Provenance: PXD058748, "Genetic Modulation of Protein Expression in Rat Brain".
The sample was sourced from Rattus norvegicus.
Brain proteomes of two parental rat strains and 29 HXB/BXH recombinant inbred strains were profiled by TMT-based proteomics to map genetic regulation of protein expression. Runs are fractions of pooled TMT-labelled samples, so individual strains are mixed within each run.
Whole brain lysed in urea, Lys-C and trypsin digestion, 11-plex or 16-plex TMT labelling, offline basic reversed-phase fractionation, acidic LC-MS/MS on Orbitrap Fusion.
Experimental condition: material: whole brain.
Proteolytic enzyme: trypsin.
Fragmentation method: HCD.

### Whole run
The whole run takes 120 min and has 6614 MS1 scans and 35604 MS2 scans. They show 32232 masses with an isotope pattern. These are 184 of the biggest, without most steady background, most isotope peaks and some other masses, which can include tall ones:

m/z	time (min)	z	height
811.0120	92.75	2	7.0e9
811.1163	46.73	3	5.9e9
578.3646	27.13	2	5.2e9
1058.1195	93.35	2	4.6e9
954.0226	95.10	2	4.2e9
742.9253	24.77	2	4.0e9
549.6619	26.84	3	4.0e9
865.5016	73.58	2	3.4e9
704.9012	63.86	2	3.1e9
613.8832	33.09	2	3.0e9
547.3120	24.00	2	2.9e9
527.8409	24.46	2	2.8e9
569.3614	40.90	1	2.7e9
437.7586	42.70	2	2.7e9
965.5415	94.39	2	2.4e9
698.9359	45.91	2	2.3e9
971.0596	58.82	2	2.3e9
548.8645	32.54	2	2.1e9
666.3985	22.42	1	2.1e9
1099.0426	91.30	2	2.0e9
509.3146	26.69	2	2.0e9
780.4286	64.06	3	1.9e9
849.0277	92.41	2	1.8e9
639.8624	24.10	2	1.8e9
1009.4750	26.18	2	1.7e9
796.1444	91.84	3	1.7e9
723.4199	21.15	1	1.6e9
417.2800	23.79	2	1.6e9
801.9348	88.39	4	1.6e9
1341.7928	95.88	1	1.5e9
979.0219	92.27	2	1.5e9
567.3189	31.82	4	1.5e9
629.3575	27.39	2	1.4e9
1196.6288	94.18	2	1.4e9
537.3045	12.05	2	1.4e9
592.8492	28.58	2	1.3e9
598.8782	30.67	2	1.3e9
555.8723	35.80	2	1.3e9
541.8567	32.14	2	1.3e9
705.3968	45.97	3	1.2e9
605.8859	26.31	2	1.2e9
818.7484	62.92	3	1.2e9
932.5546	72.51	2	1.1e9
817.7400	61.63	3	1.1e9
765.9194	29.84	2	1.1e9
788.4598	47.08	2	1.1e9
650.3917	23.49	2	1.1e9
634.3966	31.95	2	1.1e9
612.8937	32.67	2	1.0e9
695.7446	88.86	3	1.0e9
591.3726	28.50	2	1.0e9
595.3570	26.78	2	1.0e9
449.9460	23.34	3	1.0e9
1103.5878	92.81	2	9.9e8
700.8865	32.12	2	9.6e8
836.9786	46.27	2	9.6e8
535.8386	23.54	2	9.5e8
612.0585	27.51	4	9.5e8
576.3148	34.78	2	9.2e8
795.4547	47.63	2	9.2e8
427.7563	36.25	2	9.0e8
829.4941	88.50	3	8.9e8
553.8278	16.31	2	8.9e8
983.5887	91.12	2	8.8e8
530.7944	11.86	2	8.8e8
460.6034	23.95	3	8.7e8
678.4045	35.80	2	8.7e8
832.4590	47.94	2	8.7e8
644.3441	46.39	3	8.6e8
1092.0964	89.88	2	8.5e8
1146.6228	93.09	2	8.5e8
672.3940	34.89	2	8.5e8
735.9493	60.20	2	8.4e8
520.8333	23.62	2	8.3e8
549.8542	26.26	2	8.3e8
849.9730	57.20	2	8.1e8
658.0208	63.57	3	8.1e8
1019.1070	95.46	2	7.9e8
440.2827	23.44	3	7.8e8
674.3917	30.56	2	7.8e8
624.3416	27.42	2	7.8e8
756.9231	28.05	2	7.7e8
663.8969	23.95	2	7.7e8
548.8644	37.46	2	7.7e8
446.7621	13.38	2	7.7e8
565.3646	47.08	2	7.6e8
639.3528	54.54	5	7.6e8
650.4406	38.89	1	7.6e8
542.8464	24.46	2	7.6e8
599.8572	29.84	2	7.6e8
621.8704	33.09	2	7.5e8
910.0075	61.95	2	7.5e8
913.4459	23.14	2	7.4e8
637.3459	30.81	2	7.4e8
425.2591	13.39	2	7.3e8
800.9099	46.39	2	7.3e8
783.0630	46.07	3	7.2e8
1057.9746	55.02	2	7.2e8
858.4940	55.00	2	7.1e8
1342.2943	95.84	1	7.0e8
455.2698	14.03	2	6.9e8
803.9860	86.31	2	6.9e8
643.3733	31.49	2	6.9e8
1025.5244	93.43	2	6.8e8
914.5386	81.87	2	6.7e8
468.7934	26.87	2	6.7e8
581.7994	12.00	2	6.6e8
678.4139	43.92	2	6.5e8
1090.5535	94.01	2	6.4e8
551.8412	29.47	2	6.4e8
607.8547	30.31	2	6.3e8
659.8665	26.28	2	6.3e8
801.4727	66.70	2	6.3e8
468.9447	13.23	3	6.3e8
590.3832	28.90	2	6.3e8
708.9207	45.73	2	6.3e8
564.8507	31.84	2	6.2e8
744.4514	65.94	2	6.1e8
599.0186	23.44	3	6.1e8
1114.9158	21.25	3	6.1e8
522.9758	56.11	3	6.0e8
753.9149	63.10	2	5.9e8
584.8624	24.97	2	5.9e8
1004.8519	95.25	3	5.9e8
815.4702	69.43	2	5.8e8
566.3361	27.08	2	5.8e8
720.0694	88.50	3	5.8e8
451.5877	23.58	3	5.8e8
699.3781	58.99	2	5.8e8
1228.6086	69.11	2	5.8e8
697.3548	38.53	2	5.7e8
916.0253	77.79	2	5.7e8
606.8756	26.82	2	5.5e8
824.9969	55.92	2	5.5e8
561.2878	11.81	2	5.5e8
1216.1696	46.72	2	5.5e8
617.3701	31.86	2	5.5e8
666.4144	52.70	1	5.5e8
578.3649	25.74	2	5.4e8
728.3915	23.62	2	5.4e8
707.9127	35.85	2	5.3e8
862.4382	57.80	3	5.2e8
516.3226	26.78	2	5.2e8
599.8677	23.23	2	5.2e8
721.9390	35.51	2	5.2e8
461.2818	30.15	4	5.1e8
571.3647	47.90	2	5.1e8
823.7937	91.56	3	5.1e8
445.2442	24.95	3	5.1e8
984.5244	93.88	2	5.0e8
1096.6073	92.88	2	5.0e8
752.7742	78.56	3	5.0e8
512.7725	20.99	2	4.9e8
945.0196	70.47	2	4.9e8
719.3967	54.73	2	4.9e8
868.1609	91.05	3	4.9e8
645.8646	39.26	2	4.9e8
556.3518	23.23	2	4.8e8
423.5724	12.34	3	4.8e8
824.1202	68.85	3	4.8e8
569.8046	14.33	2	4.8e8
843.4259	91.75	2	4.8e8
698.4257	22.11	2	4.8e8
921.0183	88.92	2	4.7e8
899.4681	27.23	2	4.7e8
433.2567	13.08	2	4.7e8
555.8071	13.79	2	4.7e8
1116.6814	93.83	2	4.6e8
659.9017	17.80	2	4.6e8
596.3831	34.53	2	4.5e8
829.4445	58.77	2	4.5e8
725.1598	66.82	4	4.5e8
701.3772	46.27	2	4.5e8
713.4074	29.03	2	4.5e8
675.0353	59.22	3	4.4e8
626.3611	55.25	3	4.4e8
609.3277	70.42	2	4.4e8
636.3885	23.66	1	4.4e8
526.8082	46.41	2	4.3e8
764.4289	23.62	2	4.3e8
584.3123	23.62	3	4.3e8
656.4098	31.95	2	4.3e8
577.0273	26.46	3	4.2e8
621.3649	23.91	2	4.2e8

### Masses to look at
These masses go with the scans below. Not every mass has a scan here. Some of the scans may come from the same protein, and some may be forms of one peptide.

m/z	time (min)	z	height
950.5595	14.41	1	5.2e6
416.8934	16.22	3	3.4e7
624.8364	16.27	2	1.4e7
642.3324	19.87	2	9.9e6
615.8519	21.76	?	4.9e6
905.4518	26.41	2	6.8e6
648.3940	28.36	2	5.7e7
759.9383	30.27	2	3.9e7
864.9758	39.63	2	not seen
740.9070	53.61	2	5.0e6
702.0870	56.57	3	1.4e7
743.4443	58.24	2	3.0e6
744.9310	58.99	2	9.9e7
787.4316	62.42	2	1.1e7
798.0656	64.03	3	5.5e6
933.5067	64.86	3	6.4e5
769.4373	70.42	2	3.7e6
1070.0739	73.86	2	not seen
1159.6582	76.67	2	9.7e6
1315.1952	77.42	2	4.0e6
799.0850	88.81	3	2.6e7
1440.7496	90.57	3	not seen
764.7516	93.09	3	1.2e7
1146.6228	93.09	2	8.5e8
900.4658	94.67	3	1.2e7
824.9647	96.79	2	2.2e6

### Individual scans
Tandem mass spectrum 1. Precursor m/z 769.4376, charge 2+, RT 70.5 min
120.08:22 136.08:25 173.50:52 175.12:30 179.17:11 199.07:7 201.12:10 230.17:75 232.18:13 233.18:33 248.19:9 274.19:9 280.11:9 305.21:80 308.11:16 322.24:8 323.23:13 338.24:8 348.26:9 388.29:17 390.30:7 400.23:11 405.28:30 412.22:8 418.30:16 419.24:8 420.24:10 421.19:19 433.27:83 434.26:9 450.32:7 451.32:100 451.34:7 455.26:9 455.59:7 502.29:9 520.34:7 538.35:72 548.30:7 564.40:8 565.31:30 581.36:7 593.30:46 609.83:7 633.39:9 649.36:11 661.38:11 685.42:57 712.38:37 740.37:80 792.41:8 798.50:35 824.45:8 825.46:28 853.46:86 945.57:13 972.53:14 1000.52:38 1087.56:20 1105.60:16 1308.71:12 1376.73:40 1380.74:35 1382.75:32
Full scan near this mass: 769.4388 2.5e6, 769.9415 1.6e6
Best match: (tmtpro)-QC(cam)FLFSK(tmtpro) [0.99]
Marked peaks:
  120.08 imm. F
  280.11 int C(cam)F-CO
  305.21 intact tag
  308.11 int C(cam)F
  405.28 a1
  421.19 int C(cam)FL
  433.27 b1
  451.32 y1
  520.34 y2-H2O
  538.35 y2
  565.31 a2
  593.30 b2
  685.42 y3
  712.38 a3
  740.37 b3
  798.50 y4
  825.46 a4
  853.46 b4
  945.57 y5
  972.53 a5
  1000.52 b5
  1087.56 b6
  1105.60 y6

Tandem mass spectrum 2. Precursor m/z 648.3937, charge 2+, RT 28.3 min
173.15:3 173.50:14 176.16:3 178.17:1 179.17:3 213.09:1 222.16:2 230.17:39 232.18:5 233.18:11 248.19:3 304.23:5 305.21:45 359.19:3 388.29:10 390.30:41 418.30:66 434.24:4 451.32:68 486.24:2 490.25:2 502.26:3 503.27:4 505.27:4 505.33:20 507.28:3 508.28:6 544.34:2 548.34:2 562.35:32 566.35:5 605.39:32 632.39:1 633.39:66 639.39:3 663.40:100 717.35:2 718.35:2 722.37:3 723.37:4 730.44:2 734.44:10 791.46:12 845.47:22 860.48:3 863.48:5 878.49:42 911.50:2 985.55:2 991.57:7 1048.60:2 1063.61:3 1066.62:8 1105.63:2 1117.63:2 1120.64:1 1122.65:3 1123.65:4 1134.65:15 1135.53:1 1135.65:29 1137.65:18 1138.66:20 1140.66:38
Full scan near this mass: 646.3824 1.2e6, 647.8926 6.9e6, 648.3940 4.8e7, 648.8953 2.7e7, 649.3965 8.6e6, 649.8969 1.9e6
Best match: (tmtpro)-ISGAPDK(tmtpro) [0.99]
Marked peaks:
  213.09 int PD
  305.21 intact tag
  390.30 a1
  418.30 b1
  451.32 y1
  505.33 b2
  544.34 b3-H2O
  548.34 y2-H2O
  562.35 b3
  566.35 y2
  605.39 a4
  633.39 b4
  639.39 p-H2O++
  663.40 y3
  730.44 b5
  734.44 y4
  791.46 y5
  845.47 b6
  860.48 y6-H2O
  878.49 y6

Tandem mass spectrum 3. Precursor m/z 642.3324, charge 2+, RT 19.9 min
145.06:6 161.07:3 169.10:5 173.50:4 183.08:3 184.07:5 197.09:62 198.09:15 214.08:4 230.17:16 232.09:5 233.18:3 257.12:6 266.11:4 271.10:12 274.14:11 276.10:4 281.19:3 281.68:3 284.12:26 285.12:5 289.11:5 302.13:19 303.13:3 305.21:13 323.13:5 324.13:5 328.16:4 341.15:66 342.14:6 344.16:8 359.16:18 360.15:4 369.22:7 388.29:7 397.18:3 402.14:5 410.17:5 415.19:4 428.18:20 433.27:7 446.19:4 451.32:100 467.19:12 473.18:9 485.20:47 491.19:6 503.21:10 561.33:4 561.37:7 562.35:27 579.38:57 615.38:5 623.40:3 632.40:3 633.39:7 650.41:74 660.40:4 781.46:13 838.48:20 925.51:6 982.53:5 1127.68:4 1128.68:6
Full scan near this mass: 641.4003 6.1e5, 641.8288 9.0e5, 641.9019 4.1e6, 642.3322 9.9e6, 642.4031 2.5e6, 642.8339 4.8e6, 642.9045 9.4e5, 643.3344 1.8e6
Best match: (ac)-TASGSGMAQK(tmtpro) [0.99]
Marked peaks:
  145.06 int SG
  197.09 b2-H2O
  214.08 int SGS-H2O
  232.09 int SGS
  274.14 a3
  276.10 int SGM
  284.12 b3-H2O
  289.11 int SGSG
  302.13 b3
  303.13 int ASGS
  305.21 intact tag
  341.15 b4-H2O
  359.16 b4
  428.18 b5-H2O
  446.19 b5
  451.32 y1
  485.20 b6-H2O
  503.21 b6
  561.37 y2-H2O
  562.35 y2-NH3
  579.38 y2
  632.40 y3-H2O
  633.39 y3-NH3
  650.41 y3
  781.46 y4
  838.48 y5
  925.51 y6
  982.53 y7

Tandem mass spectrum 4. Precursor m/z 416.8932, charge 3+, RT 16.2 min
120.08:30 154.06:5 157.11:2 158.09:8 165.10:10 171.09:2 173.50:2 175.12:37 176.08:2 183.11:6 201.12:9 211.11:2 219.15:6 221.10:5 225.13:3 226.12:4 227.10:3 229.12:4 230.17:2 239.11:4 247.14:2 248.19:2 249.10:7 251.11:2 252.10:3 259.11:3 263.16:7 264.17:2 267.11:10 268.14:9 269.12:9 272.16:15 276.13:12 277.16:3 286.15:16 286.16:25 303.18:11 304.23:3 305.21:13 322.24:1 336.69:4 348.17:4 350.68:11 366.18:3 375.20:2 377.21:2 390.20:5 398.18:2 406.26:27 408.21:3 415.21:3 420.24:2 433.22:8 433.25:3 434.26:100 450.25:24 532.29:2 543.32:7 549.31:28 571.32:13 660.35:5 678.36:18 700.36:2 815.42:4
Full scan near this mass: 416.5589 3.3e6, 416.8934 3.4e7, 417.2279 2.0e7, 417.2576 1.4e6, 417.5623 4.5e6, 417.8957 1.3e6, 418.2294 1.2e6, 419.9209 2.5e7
Best match: (tmtpro)-EHEVFQR [0.99]
Marked peaks:
  120.08 imm. F
  157.11 y1-H2O
  158.09 y1-NH3
  175.12 y1
  201.12 int EV-CO
  211.11 int EV-H2O
  219.15 int VF-CO
  229.12 int EV
  239.11 int HE-CO
  247.14 int VF
  249.10 int HE-H2O
  267.11 int HE
  276.13 int FQ
  277.16 b2-H2O++
  286.15 y2-NH3
  286.16 b2++
  303.18 y2
  305.21 intact tag
  348.17 int HEV-H2O
  350.68 b3++
  366.18 int HEV
  375.20 int VFQ
  406.26 a1
  408.21 y6++
  433.22 y3-NH3
  434.26 b1
  450.25 y3
  532.29 y4-NH3
  543.32 a2
  549.31 y4
  571.32 b2
  660.35 y5-H2O
  678.36 y5
  700.36 b3
  815.42 y6

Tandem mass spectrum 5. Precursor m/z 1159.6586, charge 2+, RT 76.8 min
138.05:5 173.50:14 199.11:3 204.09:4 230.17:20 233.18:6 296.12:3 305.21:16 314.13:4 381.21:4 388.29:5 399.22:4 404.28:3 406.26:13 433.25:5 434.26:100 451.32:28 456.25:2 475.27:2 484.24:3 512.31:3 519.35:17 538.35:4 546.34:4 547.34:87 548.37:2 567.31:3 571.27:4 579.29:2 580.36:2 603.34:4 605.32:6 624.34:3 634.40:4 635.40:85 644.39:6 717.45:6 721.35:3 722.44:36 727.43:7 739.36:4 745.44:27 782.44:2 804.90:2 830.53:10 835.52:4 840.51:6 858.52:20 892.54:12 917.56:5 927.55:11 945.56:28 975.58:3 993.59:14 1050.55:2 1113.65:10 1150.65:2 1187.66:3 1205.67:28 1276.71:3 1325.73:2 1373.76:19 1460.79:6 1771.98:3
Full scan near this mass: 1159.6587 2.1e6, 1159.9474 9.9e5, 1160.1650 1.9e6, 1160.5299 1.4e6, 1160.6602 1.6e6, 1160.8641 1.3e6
Best match: (tmtpro)-ELPTLSPAPDTGLSPSK(tmtpro) [0.99]
Marked peaks:
  199.11 int PT
  296.12 int PDT-H2O
  305.21 intact tag
  314.13 int PDT
  399.22 int PTLS
  406.26 a1
  434.26 b1
  451.32 y1
  484.24 int PDTGL
  519.35 a2
  538.35 y2
  547.34 b2
  567.31 int PTLSPA
  571.27 int PDTGLS
  603.34 y9++
  635.40 y3
  644.39 b3
  717.45 a4
  722.44 y4
  727.43 b4-H2O
  745.44 b4
  830.53 a5
  835.52 y5
  840.51 b5-H2O
  858.52 b5
  892.54 y6
  917.56 a6
  927.55 b6-H2O
  945.56 b6
  975.58 y7-H2O
  993.59 y7
  1113.65 b8
  1150.65 p-H2O++
  1187.66 y9-H2O
  1205.67 y9
  1276.71 y10
  1325.73 b10
  1373.76 y11
  1460.79 y12
  1771.98 y15

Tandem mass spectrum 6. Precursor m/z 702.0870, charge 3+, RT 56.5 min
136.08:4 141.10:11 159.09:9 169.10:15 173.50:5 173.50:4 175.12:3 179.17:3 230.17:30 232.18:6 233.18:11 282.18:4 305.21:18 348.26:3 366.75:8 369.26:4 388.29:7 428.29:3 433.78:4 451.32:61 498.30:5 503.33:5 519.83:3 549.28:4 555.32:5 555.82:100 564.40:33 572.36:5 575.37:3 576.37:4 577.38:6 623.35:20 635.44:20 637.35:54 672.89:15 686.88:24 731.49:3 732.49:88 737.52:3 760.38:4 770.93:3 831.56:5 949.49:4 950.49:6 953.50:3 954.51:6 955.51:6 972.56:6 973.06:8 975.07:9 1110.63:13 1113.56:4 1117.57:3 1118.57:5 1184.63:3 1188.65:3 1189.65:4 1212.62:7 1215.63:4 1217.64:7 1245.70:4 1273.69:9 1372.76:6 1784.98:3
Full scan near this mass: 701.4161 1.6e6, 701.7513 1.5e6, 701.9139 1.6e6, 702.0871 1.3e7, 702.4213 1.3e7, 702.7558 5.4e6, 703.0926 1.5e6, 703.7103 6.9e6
Best match: (tmtpro)-K(tmtpro)EEDYVPALK(tmtpro) [0.99]
Marked peaks:
  136.08 imm. Y
  141.10 int PA-CO
  169.10 int PA
  282.18 int PAL
  305.21 intact tag
  366.75 y4++
  369.26 b1++
  433.78 b2++
  451.32 y1
  498.30 b3++
  555.82 b4++
  564.40 y2
  635.44 y3
  637.35 b5++
  686.88 b6++
  732.49 y4
  737.52 b1
  770.93 b8++
  831.56 y5
  1110.63 b4
  1245.70 a5
  1273.69 b5
  1372.76 b6

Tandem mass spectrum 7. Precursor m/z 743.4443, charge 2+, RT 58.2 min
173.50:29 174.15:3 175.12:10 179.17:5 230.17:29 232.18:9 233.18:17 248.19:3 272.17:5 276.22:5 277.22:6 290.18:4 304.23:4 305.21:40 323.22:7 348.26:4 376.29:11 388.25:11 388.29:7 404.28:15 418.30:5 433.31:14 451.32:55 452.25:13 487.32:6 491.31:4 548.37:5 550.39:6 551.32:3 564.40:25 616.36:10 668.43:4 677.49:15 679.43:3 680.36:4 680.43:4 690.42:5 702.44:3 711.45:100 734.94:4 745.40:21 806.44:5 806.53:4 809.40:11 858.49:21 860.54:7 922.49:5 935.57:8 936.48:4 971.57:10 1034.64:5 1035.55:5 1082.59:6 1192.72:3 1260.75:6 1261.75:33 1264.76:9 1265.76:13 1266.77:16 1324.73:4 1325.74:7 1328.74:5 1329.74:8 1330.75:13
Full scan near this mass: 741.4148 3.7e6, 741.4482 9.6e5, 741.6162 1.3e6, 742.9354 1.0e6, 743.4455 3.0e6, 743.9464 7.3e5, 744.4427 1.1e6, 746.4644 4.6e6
Best match: (tmtpro)-M(ox)VEEILK(tmtpro) [0.99]
Marked peaks:
  305.21 intact tag
  433.31 y1-H2O
  451.32 y1
  452.25 b1
  487.32 b2-CH4SO
  551.32 b2
  564.40 y2
  616.36 b3-CH4SO
  677.49 y3
  680.36 b3
  711.45 p-CH4SO++
  734.94 p-NH3++
  745.40 b4-CH4SO
  806.53 y4
  809.40 b4
  858.49 b5-CH4SO
  922.49 b5
  935.57 y5
  971.57 b6-CH4SO
  1034.64 y6

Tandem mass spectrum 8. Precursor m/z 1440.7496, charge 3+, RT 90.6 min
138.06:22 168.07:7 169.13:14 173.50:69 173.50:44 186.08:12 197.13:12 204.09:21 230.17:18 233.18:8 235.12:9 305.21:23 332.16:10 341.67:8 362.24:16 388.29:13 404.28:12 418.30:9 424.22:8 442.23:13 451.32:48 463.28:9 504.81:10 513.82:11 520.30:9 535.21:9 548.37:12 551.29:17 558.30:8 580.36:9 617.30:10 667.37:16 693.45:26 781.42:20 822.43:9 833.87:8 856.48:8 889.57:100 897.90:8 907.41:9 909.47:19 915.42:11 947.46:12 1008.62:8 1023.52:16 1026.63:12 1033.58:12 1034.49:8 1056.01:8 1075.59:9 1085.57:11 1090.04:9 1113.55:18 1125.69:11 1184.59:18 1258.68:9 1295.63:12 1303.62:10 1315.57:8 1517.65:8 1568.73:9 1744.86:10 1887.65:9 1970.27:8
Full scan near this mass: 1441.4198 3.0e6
Best match: (tmtpro)-GTGFNQNNGTGSENFGLGVVPVSASPSSVEVHPVLEK(tmtpro) [0.90]
Marked peaks:
  305.21 intact tag
  362.24 b1
  442.23 int PVSAS
  451.32 y1
  463.28 b2
  504.81 y6-H2O++
  513.82 y6++
  520.30 b3
  580.36 y2
  667.37 b4
  693.45 y3
  781.42 b5
  856.48 y13++
  889.57 y5
  909.47 b6
  1008.62 y6-H2O
  1023.52 b7
  1026.63 y6
  1033.58 y17++
  1125.69 y7
  1295.63 b10
  1568.73 b13

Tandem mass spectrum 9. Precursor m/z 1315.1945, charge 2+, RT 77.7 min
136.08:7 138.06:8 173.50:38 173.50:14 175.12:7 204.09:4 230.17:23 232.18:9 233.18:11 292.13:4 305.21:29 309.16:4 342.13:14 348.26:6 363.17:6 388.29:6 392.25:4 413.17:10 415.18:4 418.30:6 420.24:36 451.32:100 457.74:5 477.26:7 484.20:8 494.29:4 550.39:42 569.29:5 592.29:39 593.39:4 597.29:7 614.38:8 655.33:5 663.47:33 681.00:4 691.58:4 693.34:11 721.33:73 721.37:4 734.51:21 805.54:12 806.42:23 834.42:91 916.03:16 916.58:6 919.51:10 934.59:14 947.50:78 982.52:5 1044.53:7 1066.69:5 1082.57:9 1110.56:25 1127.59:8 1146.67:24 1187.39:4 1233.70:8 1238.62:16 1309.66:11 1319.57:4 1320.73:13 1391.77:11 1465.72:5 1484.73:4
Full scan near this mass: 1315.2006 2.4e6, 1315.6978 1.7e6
Best match: (tmtpro)-DGDEIIYQASSPDEAALVK(tmtpro) [0.99]
Marked peaks:
  136.08 imm. Y
  292.13 int YQ
  305.21 intact tag
  342.13 int PDE
  363.17 int YQA
  392.25 a1
  413.17 int PDEA
  415.18 int GDEI
  420.24 b1
  451.32 y1
  477.26 b2
  484.20 int PDEAA
  550.39 y2
  592.29 b3
  597.29 int PDEAAL
  663.47 y3
  693.34 a4
  721.33 b4
  734.51 y4
  805.54 y5
  806.42 a5
  834.42 b5
  916.58 y6-H2O
  919.51 a6
  934.59 y6
  947.50 b6
  1082.57 a7
  1110.56 b7
  1146.67 y8
  1233.70 y9
  1238.62 b8
  1309.66 b9
  1320.73 y10
  1391.77 y11
  1465.72 b11-H2O

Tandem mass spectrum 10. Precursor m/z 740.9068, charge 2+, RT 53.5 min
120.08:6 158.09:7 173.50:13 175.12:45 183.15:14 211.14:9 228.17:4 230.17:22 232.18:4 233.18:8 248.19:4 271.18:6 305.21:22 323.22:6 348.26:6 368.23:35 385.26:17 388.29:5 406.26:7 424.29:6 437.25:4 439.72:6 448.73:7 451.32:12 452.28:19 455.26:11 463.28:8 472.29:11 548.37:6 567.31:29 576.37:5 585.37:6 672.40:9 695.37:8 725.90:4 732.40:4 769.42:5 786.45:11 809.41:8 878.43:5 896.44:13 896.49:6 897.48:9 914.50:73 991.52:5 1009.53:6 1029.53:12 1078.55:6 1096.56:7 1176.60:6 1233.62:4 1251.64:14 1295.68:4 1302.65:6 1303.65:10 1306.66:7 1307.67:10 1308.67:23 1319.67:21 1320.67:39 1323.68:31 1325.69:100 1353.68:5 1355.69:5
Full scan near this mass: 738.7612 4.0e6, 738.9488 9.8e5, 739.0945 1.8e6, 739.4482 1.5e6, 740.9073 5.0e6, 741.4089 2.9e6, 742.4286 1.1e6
Best match: (tmtpro)-FDQNSLSPIR [0.99]
Marked peaks:
  120.08 imm. F
  158.09 y1-NH3
  175.12 y1
  183.15 int PI-CO
  211.14 int PI
  271.18 y2-NH3
  305.21 intact tag
  368.23 y3-NH3
  385.26 y3
  424.29 a1
  452.28 b1
  455.26 y4-NH3
  472.29 y4
  567.31 b2
  585.37 y5
  672.40 y6
  695.37 b3
  732.40 p-NH3++
  769.42 y7-NH3
  786.45 y7
  809.41 b4
  878.43 b5-H2O
  896.44 b5
  896.49 y8-H2O
  897.48 y8-NH3
  914.50 y8
  991.52 b6-H2O
  1009.53 b6
  1029.53 y9
  1078.55 b7-H2O
  1096.56 b7

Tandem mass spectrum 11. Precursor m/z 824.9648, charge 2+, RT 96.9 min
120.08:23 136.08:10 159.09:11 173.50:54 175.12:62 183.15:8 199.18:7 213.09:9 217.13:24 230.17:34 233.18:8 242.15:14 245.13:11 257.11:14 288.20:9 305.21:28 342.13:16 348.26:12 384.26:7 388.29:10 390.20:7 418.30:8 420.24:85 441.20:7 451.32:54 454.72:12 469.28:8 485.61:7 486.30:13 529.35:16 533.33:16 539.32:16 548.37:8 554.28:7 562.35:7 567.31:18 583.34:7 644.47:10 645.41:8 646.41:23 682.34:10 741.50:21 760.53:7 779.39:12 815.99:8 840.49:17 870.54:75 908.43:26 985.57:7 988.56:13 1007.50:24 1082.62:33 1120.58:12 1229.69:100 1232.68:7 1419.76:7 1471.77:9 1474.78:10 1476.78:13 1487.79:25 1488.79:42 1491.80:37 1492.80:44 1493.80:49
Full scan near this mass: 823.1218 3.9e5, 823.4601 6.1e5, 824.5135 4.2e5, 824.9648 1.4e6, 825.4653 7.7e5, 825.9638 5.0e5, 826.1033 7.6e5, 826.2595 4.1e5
Best match: (tmtpro)-DFPDEVLQLIR [0.99]
Marked peaks:
  120.08 imm. F
  175.12 y1
  213.09 int PD
  217.13 int FP-CO
  242.15 int LQ
  245.13 int FP
  288.20 y2
  305.21 intact tag
  342.13 int PDE
  384.26 y3-NH3
  420.24 b1
  441.20 int PDEV
  529.35 y4
  539.32 a2
  554.28 int PDEVL
  567.31 b2
  682.34 int PDEVLQ
  741.50 y6
  779.39 b4
  870.54 y7
  908.43 b5
  985.57 y8
  1007.50 b6
  1082.62 y9
  1120.58 b7
  1229.69 y10

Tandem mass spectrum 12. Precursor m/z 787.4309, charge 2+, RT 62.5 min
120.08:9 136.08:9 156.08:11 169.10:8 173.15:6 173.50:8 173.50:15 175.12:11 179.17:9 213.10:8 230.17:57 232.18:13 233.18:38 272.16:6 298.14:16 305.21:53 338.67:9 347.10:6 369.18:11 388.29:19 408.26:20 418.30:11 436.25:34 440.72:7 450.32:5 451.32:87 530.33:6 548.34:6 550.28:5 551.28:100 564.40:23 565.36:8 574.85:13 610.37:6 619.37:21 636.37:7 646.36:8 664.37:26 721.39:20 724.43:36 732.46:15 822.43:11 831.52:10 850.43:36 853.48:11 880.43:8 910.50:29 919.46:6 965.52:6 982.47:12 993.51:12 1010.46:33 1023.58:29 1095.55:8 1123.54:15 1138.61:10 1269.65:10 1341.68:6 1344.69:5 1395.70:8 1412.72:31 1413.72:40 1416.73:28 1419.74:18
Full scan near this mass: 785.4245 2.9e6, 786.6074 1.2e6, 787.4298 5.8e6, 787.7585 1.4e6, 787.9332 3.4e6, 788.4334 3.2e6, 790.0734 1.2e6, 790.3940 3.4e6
Best match: (tmtpro)-MDLGEC(cam)LK(tmtpro) [0.99]
Marked peaks:
  305.21 intact tag
  347.10 int GEC(cam)
  408.26 a1
  436.25 b1
  451.32 y1
  551.28 b2
  564.40 y2
  636.37 a3
  664.37 b3
  721.39 b4
  724.43 y3
  822.43 a5
  850.43 b5
  853.48 y4
  910.50 y5
  982.47 a6
  1010.46 b6
  1023.58 y6
  1095.55 a7
  1123.54 b7
  1138.61 y7

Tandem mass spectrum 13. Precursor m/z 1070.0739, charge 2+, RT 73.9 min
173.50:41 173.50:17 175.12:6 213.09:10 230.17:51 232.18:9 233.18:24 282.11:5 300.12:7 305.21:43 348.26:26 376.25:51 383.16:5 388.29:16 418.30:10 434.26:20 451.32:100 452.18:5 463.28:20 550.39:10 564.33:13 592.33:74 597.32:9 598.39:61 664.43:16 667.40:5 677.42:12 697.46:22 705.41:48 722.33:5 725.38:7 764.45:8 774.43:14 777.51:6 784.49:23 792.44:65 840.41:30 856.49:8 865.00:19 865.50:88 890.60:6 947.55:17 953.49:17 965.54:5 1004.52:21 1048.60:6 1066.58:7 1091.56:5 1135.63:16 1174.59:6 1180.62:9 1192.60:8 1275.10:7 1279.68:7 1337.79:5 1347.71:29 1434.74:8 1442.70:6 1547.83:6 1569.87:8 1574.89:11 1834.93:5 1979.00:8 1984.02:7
Best match: (tmtpro)-ASELSPDSTYSVFK(tmtpro) [0.99]
Marked peaks:
  213.09 int PD
  282.11 int SPD-H2O
  300.12 int SPD
  305.21 intact tag
  348.26 a1
  376.25 b1
  451.32 y1
  463.28 b2
  564.33 a3
  592.33 b3
  598.39 y2
  677.42 a4
  697.46 y3
  705.41 b4
  764.45 a5
  784.49 y4
  792.44 b5
  947.55 y5
  1004.52 b7
  1048.60 y6
  1091.56 b8
  1135.63 y7
  1174.59 b9-H2O
  1192.60 b9
  1347.71 y9
  1434.74 y10
  1442.70 b11
  1547.83 y11

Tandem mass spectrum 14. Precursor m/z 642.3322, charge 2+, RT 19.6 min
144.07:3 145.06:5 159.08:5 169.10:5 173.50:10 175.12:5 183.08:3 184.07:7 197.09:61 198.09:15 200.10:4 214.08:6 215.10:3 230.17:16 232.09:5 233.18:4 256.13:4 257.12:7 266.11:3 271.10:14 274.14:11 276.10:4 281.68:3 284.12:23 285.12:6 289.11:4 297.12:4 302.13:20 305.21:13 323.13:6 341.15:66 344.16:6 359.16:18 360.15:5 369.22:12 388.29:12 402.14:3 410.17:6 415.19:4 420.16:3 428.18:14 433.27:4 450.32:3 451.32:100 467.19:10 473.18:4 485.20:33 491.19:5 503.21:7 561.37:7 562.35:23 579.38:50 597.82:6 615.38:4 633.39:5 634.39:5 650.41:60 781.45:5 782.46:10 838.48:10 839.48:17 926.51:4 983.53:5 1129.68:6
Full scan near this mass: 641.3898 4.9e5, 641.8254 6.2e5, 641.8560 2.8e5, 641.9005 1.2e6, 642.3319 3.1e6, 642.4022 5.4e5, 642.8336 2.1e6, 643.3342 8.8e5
Same precursor as scan 3 and at about the same time. Recurring here: scan 3's b3, b4, b6, y1, y2, y3, y4 and y5.
Best match: (ac)-TASGSGMAQK(tmtpro) [0.99]
Marked peaks:
  144.07 b1
  145.06 int SG
  159.08 int AS
  197.09 b2-H2O
  200.10 int AQ
  214.08 int SGS-H2O
  215.10 b2
  232.09 int SGS
  274.14 a3
  276.10 int SGM
  284.12 b3-H2O
  289.11 int SGSG
  302.13 b3
  305.21 intact tag
  341.15 b4-H2O
  359.16 b4
  428.18 b5-H2O
  451.32 y1
  485.20 b6-H2O
  503.21 b6
  561.37 y2-H2O
  562.35 y2-NH3
  579.38 y2
  633.39 y3-NH3
  650.41 y3
  781.45 y4
  838.48 y5

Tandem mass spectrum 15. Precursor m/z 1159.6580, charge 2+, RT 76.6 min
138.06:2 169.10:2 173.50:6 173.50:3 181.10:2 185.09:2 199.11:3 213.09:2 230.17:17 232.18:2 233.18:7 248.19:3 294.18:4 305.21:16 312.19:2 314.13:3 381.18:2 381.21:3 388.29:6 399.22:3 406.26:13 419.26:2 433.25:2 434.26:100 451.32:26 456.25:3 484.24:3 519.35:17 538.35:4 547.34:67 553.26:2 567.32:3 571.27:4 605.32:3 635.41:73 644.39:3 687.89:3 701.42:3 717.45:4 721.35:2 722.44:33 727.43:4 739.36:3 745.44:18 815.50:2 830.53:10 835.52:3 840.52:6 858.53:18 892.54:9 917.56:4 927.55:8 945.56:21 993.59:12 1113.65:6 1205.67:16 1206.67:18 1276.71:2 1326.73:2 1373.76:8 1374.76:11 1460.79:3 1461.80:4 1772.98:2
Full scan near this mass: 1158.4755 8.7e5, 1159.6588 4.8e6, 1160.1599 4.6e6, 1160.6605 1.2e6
The same precursor as scan 5 and at about the same time. Recurring here: that scan's y4, y5, y6, y7, y9, y10, y11 and y12.
Best match: (tmtpro)-ELPTLSPAPDTGLSPSK(tmtpro) [0.99]
Marked peaks:
  169.10 int PA
  181.10 int PT-H2O
  185.09 int SP
  199.11 int PT
  213.09 int PD
  294.18 int LPT-H2O
  305.21 intact tag
  312.19 int LPT
  314.13 int PDT
  381.18 int PAPD
  399.22 int PTLS
  406.26 a1
  434.26 b1
  451.32 y1
  484.24 int PDTGL
  519.35 a2
  538.35 y2
  547.34 b2
  567.32 int PTLSPA
  571.27 int PDTGLS
  635.41 y3
  644.39 b3
  717.45 a4
  722.44 y4
  727.43 b4-H2O
  745.44 b4
  830.53 a5
  835.52 y5
  840.52 b5-H2O
  858.53 b5
  892.54 y6
  917.56 a6
  927.55 b6-H2O
  945.56 b6
  993.59 y7
  1113.65 b8
  1205.67 y9
  1206.67 y9 13C
  1276.71 y10
  1373.76 y11
  1374.76 y11 13C
  1460.79 y12
  1461.80 y12 13C

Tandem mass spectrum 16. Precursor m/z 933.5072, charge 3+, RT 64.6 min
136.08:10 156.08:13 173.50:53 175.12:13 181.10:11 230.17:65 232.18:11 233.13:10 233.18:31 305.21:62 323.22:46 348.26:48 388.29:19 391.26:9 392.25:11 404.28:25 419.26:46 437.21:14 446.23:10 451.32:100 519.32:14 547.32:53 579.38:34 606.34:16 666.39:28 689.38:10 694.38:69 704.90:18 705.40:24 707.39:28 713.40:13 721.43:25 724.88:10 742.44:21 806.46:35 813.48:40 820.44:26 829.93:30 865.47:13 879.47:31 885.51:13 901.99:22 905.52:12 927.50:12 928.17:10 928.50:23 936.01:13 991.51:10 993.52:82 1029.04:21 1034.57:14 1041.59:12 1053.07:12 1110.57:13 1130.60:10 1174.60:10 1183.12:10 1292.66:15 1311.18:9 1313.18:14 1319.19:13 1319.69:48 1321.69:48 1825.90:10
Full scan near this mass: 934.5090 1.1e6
Best match: (tmtpro)-NQFPAERPTAQNVLDAYQK(tmtpro) [0.99]
Marked peaks:
  136.08 imm. Y
  305.21 intact tag
  391.26 a1
  419.26 b1
  451.32 y1
  519.32 a2
  547.32 b2
  579.38 y2
  666.39 a3
  694.38 b3
  742.44 y3
  813.48 y4
  829.93 b12++
  879.47 b13++
  927.50 p-H2O+++
  928.50 y5
  936.01 b14++
  991.51 b6
  993.52 b15++
  1029.04 b16++
  1041.59 y6
  1053.07 y16++
  1110.57 b17++
  1130.60 b7-NH3
  1174.60 b18++

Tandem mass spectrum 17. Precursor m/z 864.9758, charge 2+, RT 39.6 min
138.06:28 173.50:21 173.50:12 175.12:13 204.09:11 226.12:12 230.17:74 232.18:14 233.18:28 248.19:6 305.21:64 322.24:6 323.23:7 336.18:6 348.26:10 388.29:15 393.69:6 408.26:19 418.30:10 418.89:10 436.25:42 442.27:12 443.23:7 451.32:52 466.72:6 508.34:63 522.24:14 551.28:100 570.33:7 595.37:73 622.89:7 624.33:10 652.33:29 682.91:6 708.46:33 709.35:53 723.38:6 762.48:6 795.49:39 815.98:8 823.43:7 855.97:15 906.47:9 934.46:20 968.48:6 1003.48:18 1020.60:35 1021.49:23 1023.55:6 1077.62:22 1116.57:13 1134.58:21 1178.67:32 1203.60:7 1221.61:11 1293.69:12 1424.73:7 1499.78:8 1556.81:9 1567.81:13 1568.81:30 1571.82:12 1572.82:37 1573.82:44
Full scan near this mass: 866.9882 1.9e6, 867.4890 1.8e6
Best match: (tmtpro)-MDTGPQSLSGK(tmtpro) [0.99]
Marked peaks:
  226.12 int PQ
  305.21 intact tag
  408.26 a1
  436.25 b1
  451.32 y1
  508.34 y2
  551.28 b2
  595.37 y3
  624.33 a3
  652.33 b3
  708.46 y4
  709.35 b4
  795.49 y5
  855.97 p-H2O++
  906.47 a6
  934.46 b6
  1003.48 b7-H2O
  1020.60 y7
  1021.49 b7
  1077.62 y8
  1116.57 b8-H2O
  1134.58 b8
  1178.67 y9
  1203.60 b9-H2O
  1221.61 b9
  1293.69 y10

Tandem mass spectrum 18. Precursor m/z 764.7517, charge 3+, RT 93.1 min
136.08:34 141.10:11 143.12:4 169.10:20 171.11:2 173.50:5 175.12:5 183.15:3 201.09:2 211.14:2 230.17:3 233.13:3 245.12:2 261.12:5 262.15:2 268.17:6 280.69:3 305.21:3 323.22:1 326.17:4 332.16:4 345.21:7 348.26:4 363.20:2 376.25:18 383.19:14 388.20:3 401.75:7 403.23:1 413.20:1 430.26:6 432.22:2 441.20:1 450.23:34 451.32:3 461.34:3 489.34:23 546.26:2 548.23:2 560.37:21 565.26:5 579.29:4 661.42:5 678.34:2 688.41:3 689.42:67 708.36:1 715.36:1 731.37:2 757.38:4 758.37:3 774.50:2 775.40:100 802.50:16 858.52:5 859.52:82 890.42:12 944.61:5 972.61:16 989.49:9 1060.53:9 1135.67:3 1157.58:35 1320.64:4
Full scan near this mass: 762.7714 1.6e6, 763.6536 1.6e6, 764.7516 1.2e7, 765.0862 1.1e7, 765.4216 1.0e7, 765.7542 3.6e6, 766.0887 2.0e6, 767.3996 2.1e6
Best match: (tmtpro)-AIAELGIYPAVDPLDSTSR [0.99]
Marked peaks:
  136.08 imm. Y
  141.10 int PA-CO
  143.12 int LG-CO
  169.10 int PA
  171.11 int LG
  175.12 y1
  183.15 int PL-CO
  201.09 int AE
  211.14 int PL
  233.13 int YP-CO
  245.12 y2-NH3
  261.12 int YP
  262.15 y2
  268.17 int PAV
  305.21 intact tag
  326.17 int DPL
  332.16 int YPA
  348.26 a1
  363.20 y3
  376.25 b1
  383.19 int PAVD
  388.20 y7++
  413.20 int PLDS
  432.22 y4-H2O
  441.20 int DPLD
  450.23 y4
  461.34 a2
  489.34 b2
  548.23 y5-NH3
  560.37 b3
  565.26 y5
  579.29 y11++
  661.42 a4
  678.34 y6
  689.42 b4
  708.36 y13-H2O++
  757.38 y7-H2O
  758.37 y7-NH3
  774.50 a5
  775.40 y7
  802.50 b5
  859.52 b6
  890.42 y8
  944.61 a7
  972.61 b7
  989.49 y9
  1060.53 y10
  1135.67 b8
  1157.58 y11
  1320.64 y12

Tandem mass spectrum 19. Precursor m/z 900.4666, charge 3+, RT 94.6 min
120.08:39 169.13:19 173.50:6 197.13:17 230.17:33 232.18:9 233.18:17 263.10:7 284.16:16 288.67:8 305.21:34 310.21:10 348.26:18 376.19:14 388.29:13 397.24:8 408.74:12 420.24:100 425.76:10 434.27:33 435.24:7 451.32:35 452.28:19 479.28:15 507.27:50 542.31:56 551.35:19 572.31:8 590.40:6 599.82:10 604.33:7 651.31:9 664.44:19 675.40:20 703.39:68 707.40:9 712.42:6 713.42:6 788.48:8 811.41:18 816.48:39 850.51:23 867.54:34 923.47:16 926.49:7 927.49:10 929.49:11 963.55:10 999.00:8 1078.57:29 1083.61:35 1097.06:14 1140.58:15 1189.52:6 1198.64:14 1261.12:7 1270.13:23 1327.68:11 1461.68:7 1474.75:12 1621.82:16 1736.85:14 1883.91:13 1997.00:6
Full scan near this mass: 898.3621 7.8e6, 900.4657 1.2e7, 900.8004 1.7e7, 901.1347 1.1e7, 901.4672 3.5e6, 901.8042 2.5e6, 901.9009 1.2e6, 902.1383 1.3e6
Best match: (tmtpro)-DSPVLFDFFEDSEPYRK(tmtpro) [0.99]
Marked peaks:
  120.08 imm. F
  169.13 int PV-CO
  197.13 int PV
  263.10 int FD
  284.16 int SPV
  305.21 intact tag
  310.21 int PVL
  376.19 int LFD
  397.24 int SPVL
  420.24 b1
  425.76 y4-NH3++
  434.27 y4++
  451.32 y1
  479.28 a2
  507.27 b2
  542.31 y6++
  572.31 int PVLFD
  590.40 y2-NH3
  599.82 y7++
  604.33 b3
  675.40 a4
  703.39 b4
  788.48 a5
  811.41 y10++
  816.48 b5
  850.51 y4-NH3
  867.54 y4
  963.55 b6
  999.00 y13++
  1078.57 b7
  1083.61 y6
  1097.06 y15++
  1140.58 y16++
  1198.64 y7
  1327.68 y8
  1474.75 y9
  1621.82 y10
  1736.85 y11
  1883.91 y12
  1997.00 y13

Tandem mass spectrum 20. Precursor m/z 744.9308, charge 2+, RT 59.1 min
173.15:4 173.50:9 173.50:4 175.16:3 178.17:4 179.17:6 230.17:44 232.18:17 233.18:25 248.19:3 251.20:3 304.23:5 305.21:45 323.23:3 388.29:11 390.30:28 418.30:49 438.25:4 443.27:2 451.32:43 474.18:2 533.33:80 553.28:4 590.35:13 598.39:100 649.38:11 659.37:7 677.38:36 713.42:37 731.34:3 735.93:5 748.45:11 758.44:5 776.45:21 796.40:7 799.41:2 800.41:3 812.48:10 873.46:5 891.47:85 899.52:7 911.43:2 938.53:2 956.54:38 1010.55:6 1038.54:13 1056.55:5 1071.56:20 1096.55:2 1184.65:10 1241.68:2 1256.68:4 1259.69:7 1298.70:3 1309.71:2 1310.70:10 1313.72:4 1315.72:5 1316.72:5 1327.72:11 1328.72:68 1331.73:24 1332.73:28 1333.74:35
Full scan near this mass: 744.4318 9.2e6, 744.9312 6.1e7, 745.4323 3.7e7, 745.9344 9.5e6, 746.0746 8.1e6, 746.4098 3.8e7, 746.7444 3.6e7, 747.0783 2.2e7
Best match: (tmtpro)-LDGSVDFK(tmtpro) [0.99]
Marked peaks:
  305.21 intact tag
  390.30 a1
  418.30 b1
  451.32 y1
  533.33 b2
  590.35 b3
  598.39 y2
  649.38 a4
  659.37 b4-H2O
  677.38 b4
  713.42 y3
  735.93 p-H2O++
  748.45 a5
  758.44 b5-H2O
  776.45 b5
  812.48 y4
  873.46 b6-H2O
  891.47 b6
  899.52 y5
  938.53 y6-H2O
  956.54 y6
  1010.55 a7
  1038.54 b7
  1071.56 y7

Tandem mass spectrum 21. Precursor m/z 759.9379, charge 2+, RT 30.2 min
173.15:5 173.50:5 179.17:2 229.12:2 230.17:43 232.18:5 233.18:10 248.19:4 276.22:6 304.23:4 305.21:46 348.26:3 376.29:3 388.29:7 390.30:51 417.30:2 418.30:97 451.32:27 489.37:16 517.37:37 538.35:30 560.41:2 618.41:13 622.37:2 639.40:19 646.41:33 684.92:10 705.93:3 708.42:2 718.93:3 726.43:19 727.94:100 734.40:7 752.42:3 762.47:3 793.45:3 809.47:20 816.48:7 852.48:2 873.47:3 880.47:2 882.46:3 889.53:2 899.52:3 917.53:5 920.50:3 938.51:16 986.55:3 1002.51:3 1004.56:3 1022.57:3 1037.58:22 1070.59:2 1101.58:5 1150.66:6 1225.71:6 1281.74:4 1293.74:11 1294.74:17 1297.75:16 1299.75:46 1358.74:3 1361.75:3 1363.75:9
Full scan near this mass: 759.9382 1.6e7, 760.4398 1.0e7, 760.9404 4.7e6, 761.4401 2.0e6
Best match: (tmtpro)-IVEM(ox)STSK(tmtpro) [0.99]
Marked peaks:
  229.12 int VE
  305.21 intact tag
  390.30 a1
  418.30 b1
  451.32 y1
  489.37 a2
  517.37 b2
  538.35 y2
  618.41 a3
  622.37 y3-NH3
  639.40 y3
  646.41 b3
  708.42 y4-H2O
  726.43 y4
  727.94 p-CH4SO++
  793.45 b4
  809.47 y5-CH4SO
  816.48 b5-CH4SO
  852.48 a5
  873.47 y5
  880.47 b5
  917.53 b6-CH4SO
  938.51 y6-CH4SO
  1002.51 y6
  1004.56 b7-CH4SO
  1037.58 y7-CH4SO
  1101.58 y7

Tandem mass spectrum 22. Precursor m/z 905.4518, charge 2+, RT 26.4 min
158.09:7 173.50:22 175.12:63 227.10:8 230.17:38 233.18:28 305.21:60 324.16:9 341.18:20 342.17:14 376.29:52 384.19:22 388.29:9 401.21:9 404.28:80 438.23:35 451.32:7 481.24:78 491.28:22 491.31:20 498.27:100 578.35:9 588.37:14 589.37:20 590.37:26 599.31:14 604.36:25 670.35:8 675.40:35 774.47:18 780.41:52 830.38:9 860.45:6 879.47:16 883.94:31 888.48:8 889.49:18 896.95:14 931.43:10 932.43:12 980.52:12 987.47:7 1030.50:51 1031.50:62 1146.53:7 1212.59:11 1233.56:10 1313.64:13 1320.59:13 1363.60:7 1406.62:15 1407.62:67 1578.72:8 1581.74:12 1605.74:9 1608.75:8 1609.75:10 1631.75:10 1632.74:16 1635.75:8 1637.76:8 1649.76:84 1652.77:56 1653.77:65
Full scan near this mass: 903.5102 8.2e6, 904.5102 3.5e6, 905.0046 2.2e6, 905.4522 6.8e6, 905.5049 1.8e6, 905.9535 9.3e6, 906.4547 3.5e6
Best match: (tmtpro)-VSSSDVTC(cam)ATPPER [0.99]
Marked peaks:
  158.09 y1-NH3
  175.12 y1
  305.21 intact tag
  324.16 int PPE
  376.29 a1
  384.19 y3-NH3
  401.21 y3
  404.28 b1
  481.24 y4-NH3
  491.31 b2
  498.27 y4
  578.35 b3
  599.31 y5
  670.35 y6
  780.41 b5
  830.38 y7
  879.47 b6
  931.43 y8
  932.43 y8 13C
  980.52 b7
  1030.50 y9
  1031.50 y9 13C
  1406.62 y13

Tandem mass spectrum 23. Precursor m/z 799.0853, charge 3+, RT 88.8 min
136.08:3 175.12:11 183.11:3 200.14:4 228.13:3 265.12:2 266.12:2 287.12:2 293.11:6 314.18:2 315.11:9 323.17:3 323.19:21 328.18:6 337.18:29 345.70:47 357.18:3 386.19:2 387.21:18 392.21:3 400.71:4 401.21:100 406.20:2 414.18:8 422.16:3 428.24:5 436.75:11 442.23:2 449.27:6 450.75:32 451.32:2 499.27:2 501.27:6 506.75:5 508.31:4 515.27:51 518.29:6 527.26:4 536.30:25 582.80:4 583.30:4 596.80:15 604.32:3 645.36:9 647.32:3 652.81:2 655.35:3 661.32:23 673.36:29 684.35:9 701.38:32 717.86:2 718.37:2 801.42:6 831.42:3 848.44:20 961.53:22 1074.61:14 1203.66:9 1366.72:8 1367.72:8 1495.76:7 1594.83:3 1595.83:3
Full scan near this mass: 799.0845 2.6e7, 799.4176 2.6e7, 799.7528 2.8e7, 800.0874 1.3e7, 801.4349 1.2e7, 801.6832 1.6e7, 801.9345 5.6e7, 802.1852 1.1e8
Best match: (tmtpro)-GSSHQVEYEILFPGC(cam)VLR [0.99]
Marked peaks:
  136.08 imm. Y
  175.12 y1
  200.14 int QV-CO
  228.13 int QV
  265.12 int EY-CO
  266.12 int HQ
  293.11 int EY
  315.11 int PGC(cam)
  328.18 b4-H2O++
  337.18 b4++
  357.18 int QVE
  392.21 b5-H2O++
  401.21 b5++
  406.20 int YEI
  414.18 int PGC(cam)V
  422.16 int EYE
  442.23 b6-NH3++
  449.27 b2
  450.75 b6++
  506.75 b7-NH3++
  508.31 a3
  515.27 b7++
  518.29 b3-H2O
  527.26 int PGC(cam)VL
  536.30 b3
  596.80 b8++
  604.32 y5
  645.36 a4
  652.81 b9-NH3++
  655.35 b4-H2O
  661.32 b9++
  673.36 b4
  684.35 y6-NH3
  701.38 y6
  717.86 b10++
  718.37 b10++ 13C
  801.42 b5
  831.42 y7-NH3
  848.44 y7
  961.53 y8
  1074.61 y9
  1203.66 y10
  1366.72 y11
  1367.72 y11 13C
  1495.76 y12
  1594.83 y13
  1595.83 y13 13C

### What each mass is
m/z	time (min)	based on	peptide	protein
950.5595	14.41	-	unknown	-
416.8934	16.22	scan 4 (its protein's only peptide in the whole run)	(tmtpro)-EHEVFQR	Dnaja2 (rests on one peptide)
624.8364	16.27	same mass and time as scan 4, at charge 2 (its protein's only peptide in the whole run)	(tmtpro)-EHEVFQR	Dnaja2 (rests on one peptide)
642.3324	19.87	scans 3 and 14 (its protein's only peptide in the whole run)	(ac)-TASGSGMAQK(tmtpro)	Cops5 (rests on one peptide)
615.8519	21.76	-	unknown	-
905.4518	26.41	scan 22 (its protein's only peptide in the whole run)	(tmtpro)-VSSSDVTC(cam)ATPPER	Rtn4rl2 (rests on one peptide)
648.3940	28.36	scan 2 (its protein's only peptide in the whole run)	(tmtpro)-ISGAPDK(tmtpro)	Mag (rests on one peptide)
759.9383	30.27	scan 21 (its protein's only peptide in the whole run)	(tmtpro)-IVEM(ox)STSK(tmtpro)	Eif5a (rests on one peptide)
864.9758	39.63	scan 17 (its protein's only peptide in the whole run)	(tmtpro)-MDTGPQSLSGK(tmtpro)	Gtf2f1 (rests on one peptide)
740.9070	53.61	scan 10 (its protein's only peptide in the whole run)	(tmtpro)-FDQNSLSPIR	Cntnap4 (rests on one peptide)
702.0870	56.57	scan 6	(tmtpro)-K(tmtpro)EEDYVPALK(tmtpro)	Skic3
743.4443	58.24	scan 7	(tmtpro)-M(ox)VEEILK(tmtpro)	Fgg
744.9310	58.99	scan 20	(tmtpro)-LDGSVDFK(tmtpro)	Fgg
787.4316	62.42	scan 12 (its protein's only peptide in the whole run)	(tmtpro)-MDLGEC(cam)LK(tmtpro)	Luc7l2 (rests on one peptide)
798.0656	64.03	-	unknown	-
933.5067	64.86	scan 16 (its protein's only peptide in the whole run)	(tmtpro)-NQFPAERPTAQNVLDAYQK(tmtpro)	Pomk (rests on one peptide)
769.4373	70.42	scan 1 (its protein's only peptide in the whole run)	(tmtpro)-QC(cam)FLFSK(tmtpro)	Rasgrf1 (rests on one peptide)
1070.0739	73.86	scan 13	(tmtpro)-ASELSPDSTYSVFK(tmtpro)	Skic3
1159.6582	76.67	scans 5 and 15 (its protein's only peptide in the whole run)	(tmtpro)-ELPTLSPAPDTGLSPSK(tmtpro)	Pi4kb (rests on one peptide)
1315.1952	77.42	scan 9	(tmtpro)-DGDEIIYQASSPDEAALVK(tmtpro)	Atp8a2
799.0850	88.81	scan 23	(tmtpro)-GSSHQVEYEILFPGC(cam)VLR	Sec14l2 (or a close relative)
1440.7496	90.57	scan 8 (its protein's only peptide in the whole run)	(tmtpro)-GTGFNQNNGTGSENFGLGVVPVSASPSSVEVHPVLEK(tmtpro)	Ythdf3 (rests on one peptide)
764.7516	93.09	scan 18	(tmtpro)-AIAELGIYPAVDPLDSTSR	Atp5f1b
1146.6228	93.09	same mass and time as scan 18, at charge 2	(tmtpro)-AIAELGIYPAVDPLDSTSR	Atp5f1b
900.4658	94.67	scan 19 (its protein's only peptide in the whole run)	(tmtpro)-DSPVLFDFFEDSEPYRK(tmtpro)	Hrgl1 (rests on one peptide)
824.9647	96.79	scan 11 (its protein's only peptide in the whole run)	(tmtpro)-DFPDEVLQLIR	Cdk5rap1 (rests on one peptide)

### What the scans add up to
- Scans 6 and 13: 2 peptides of SKI3 subunit of superkiller complex (Skic3, D3ZL50). These scans cover residues 624-637 and 661-670 of its 1563 residues.
- Scans 7 and 20: 2 peptides of Fibrinogen gamma chain (Fgg, P02680). These scans cover residues 115-121 and 224-231 of its 445 residues.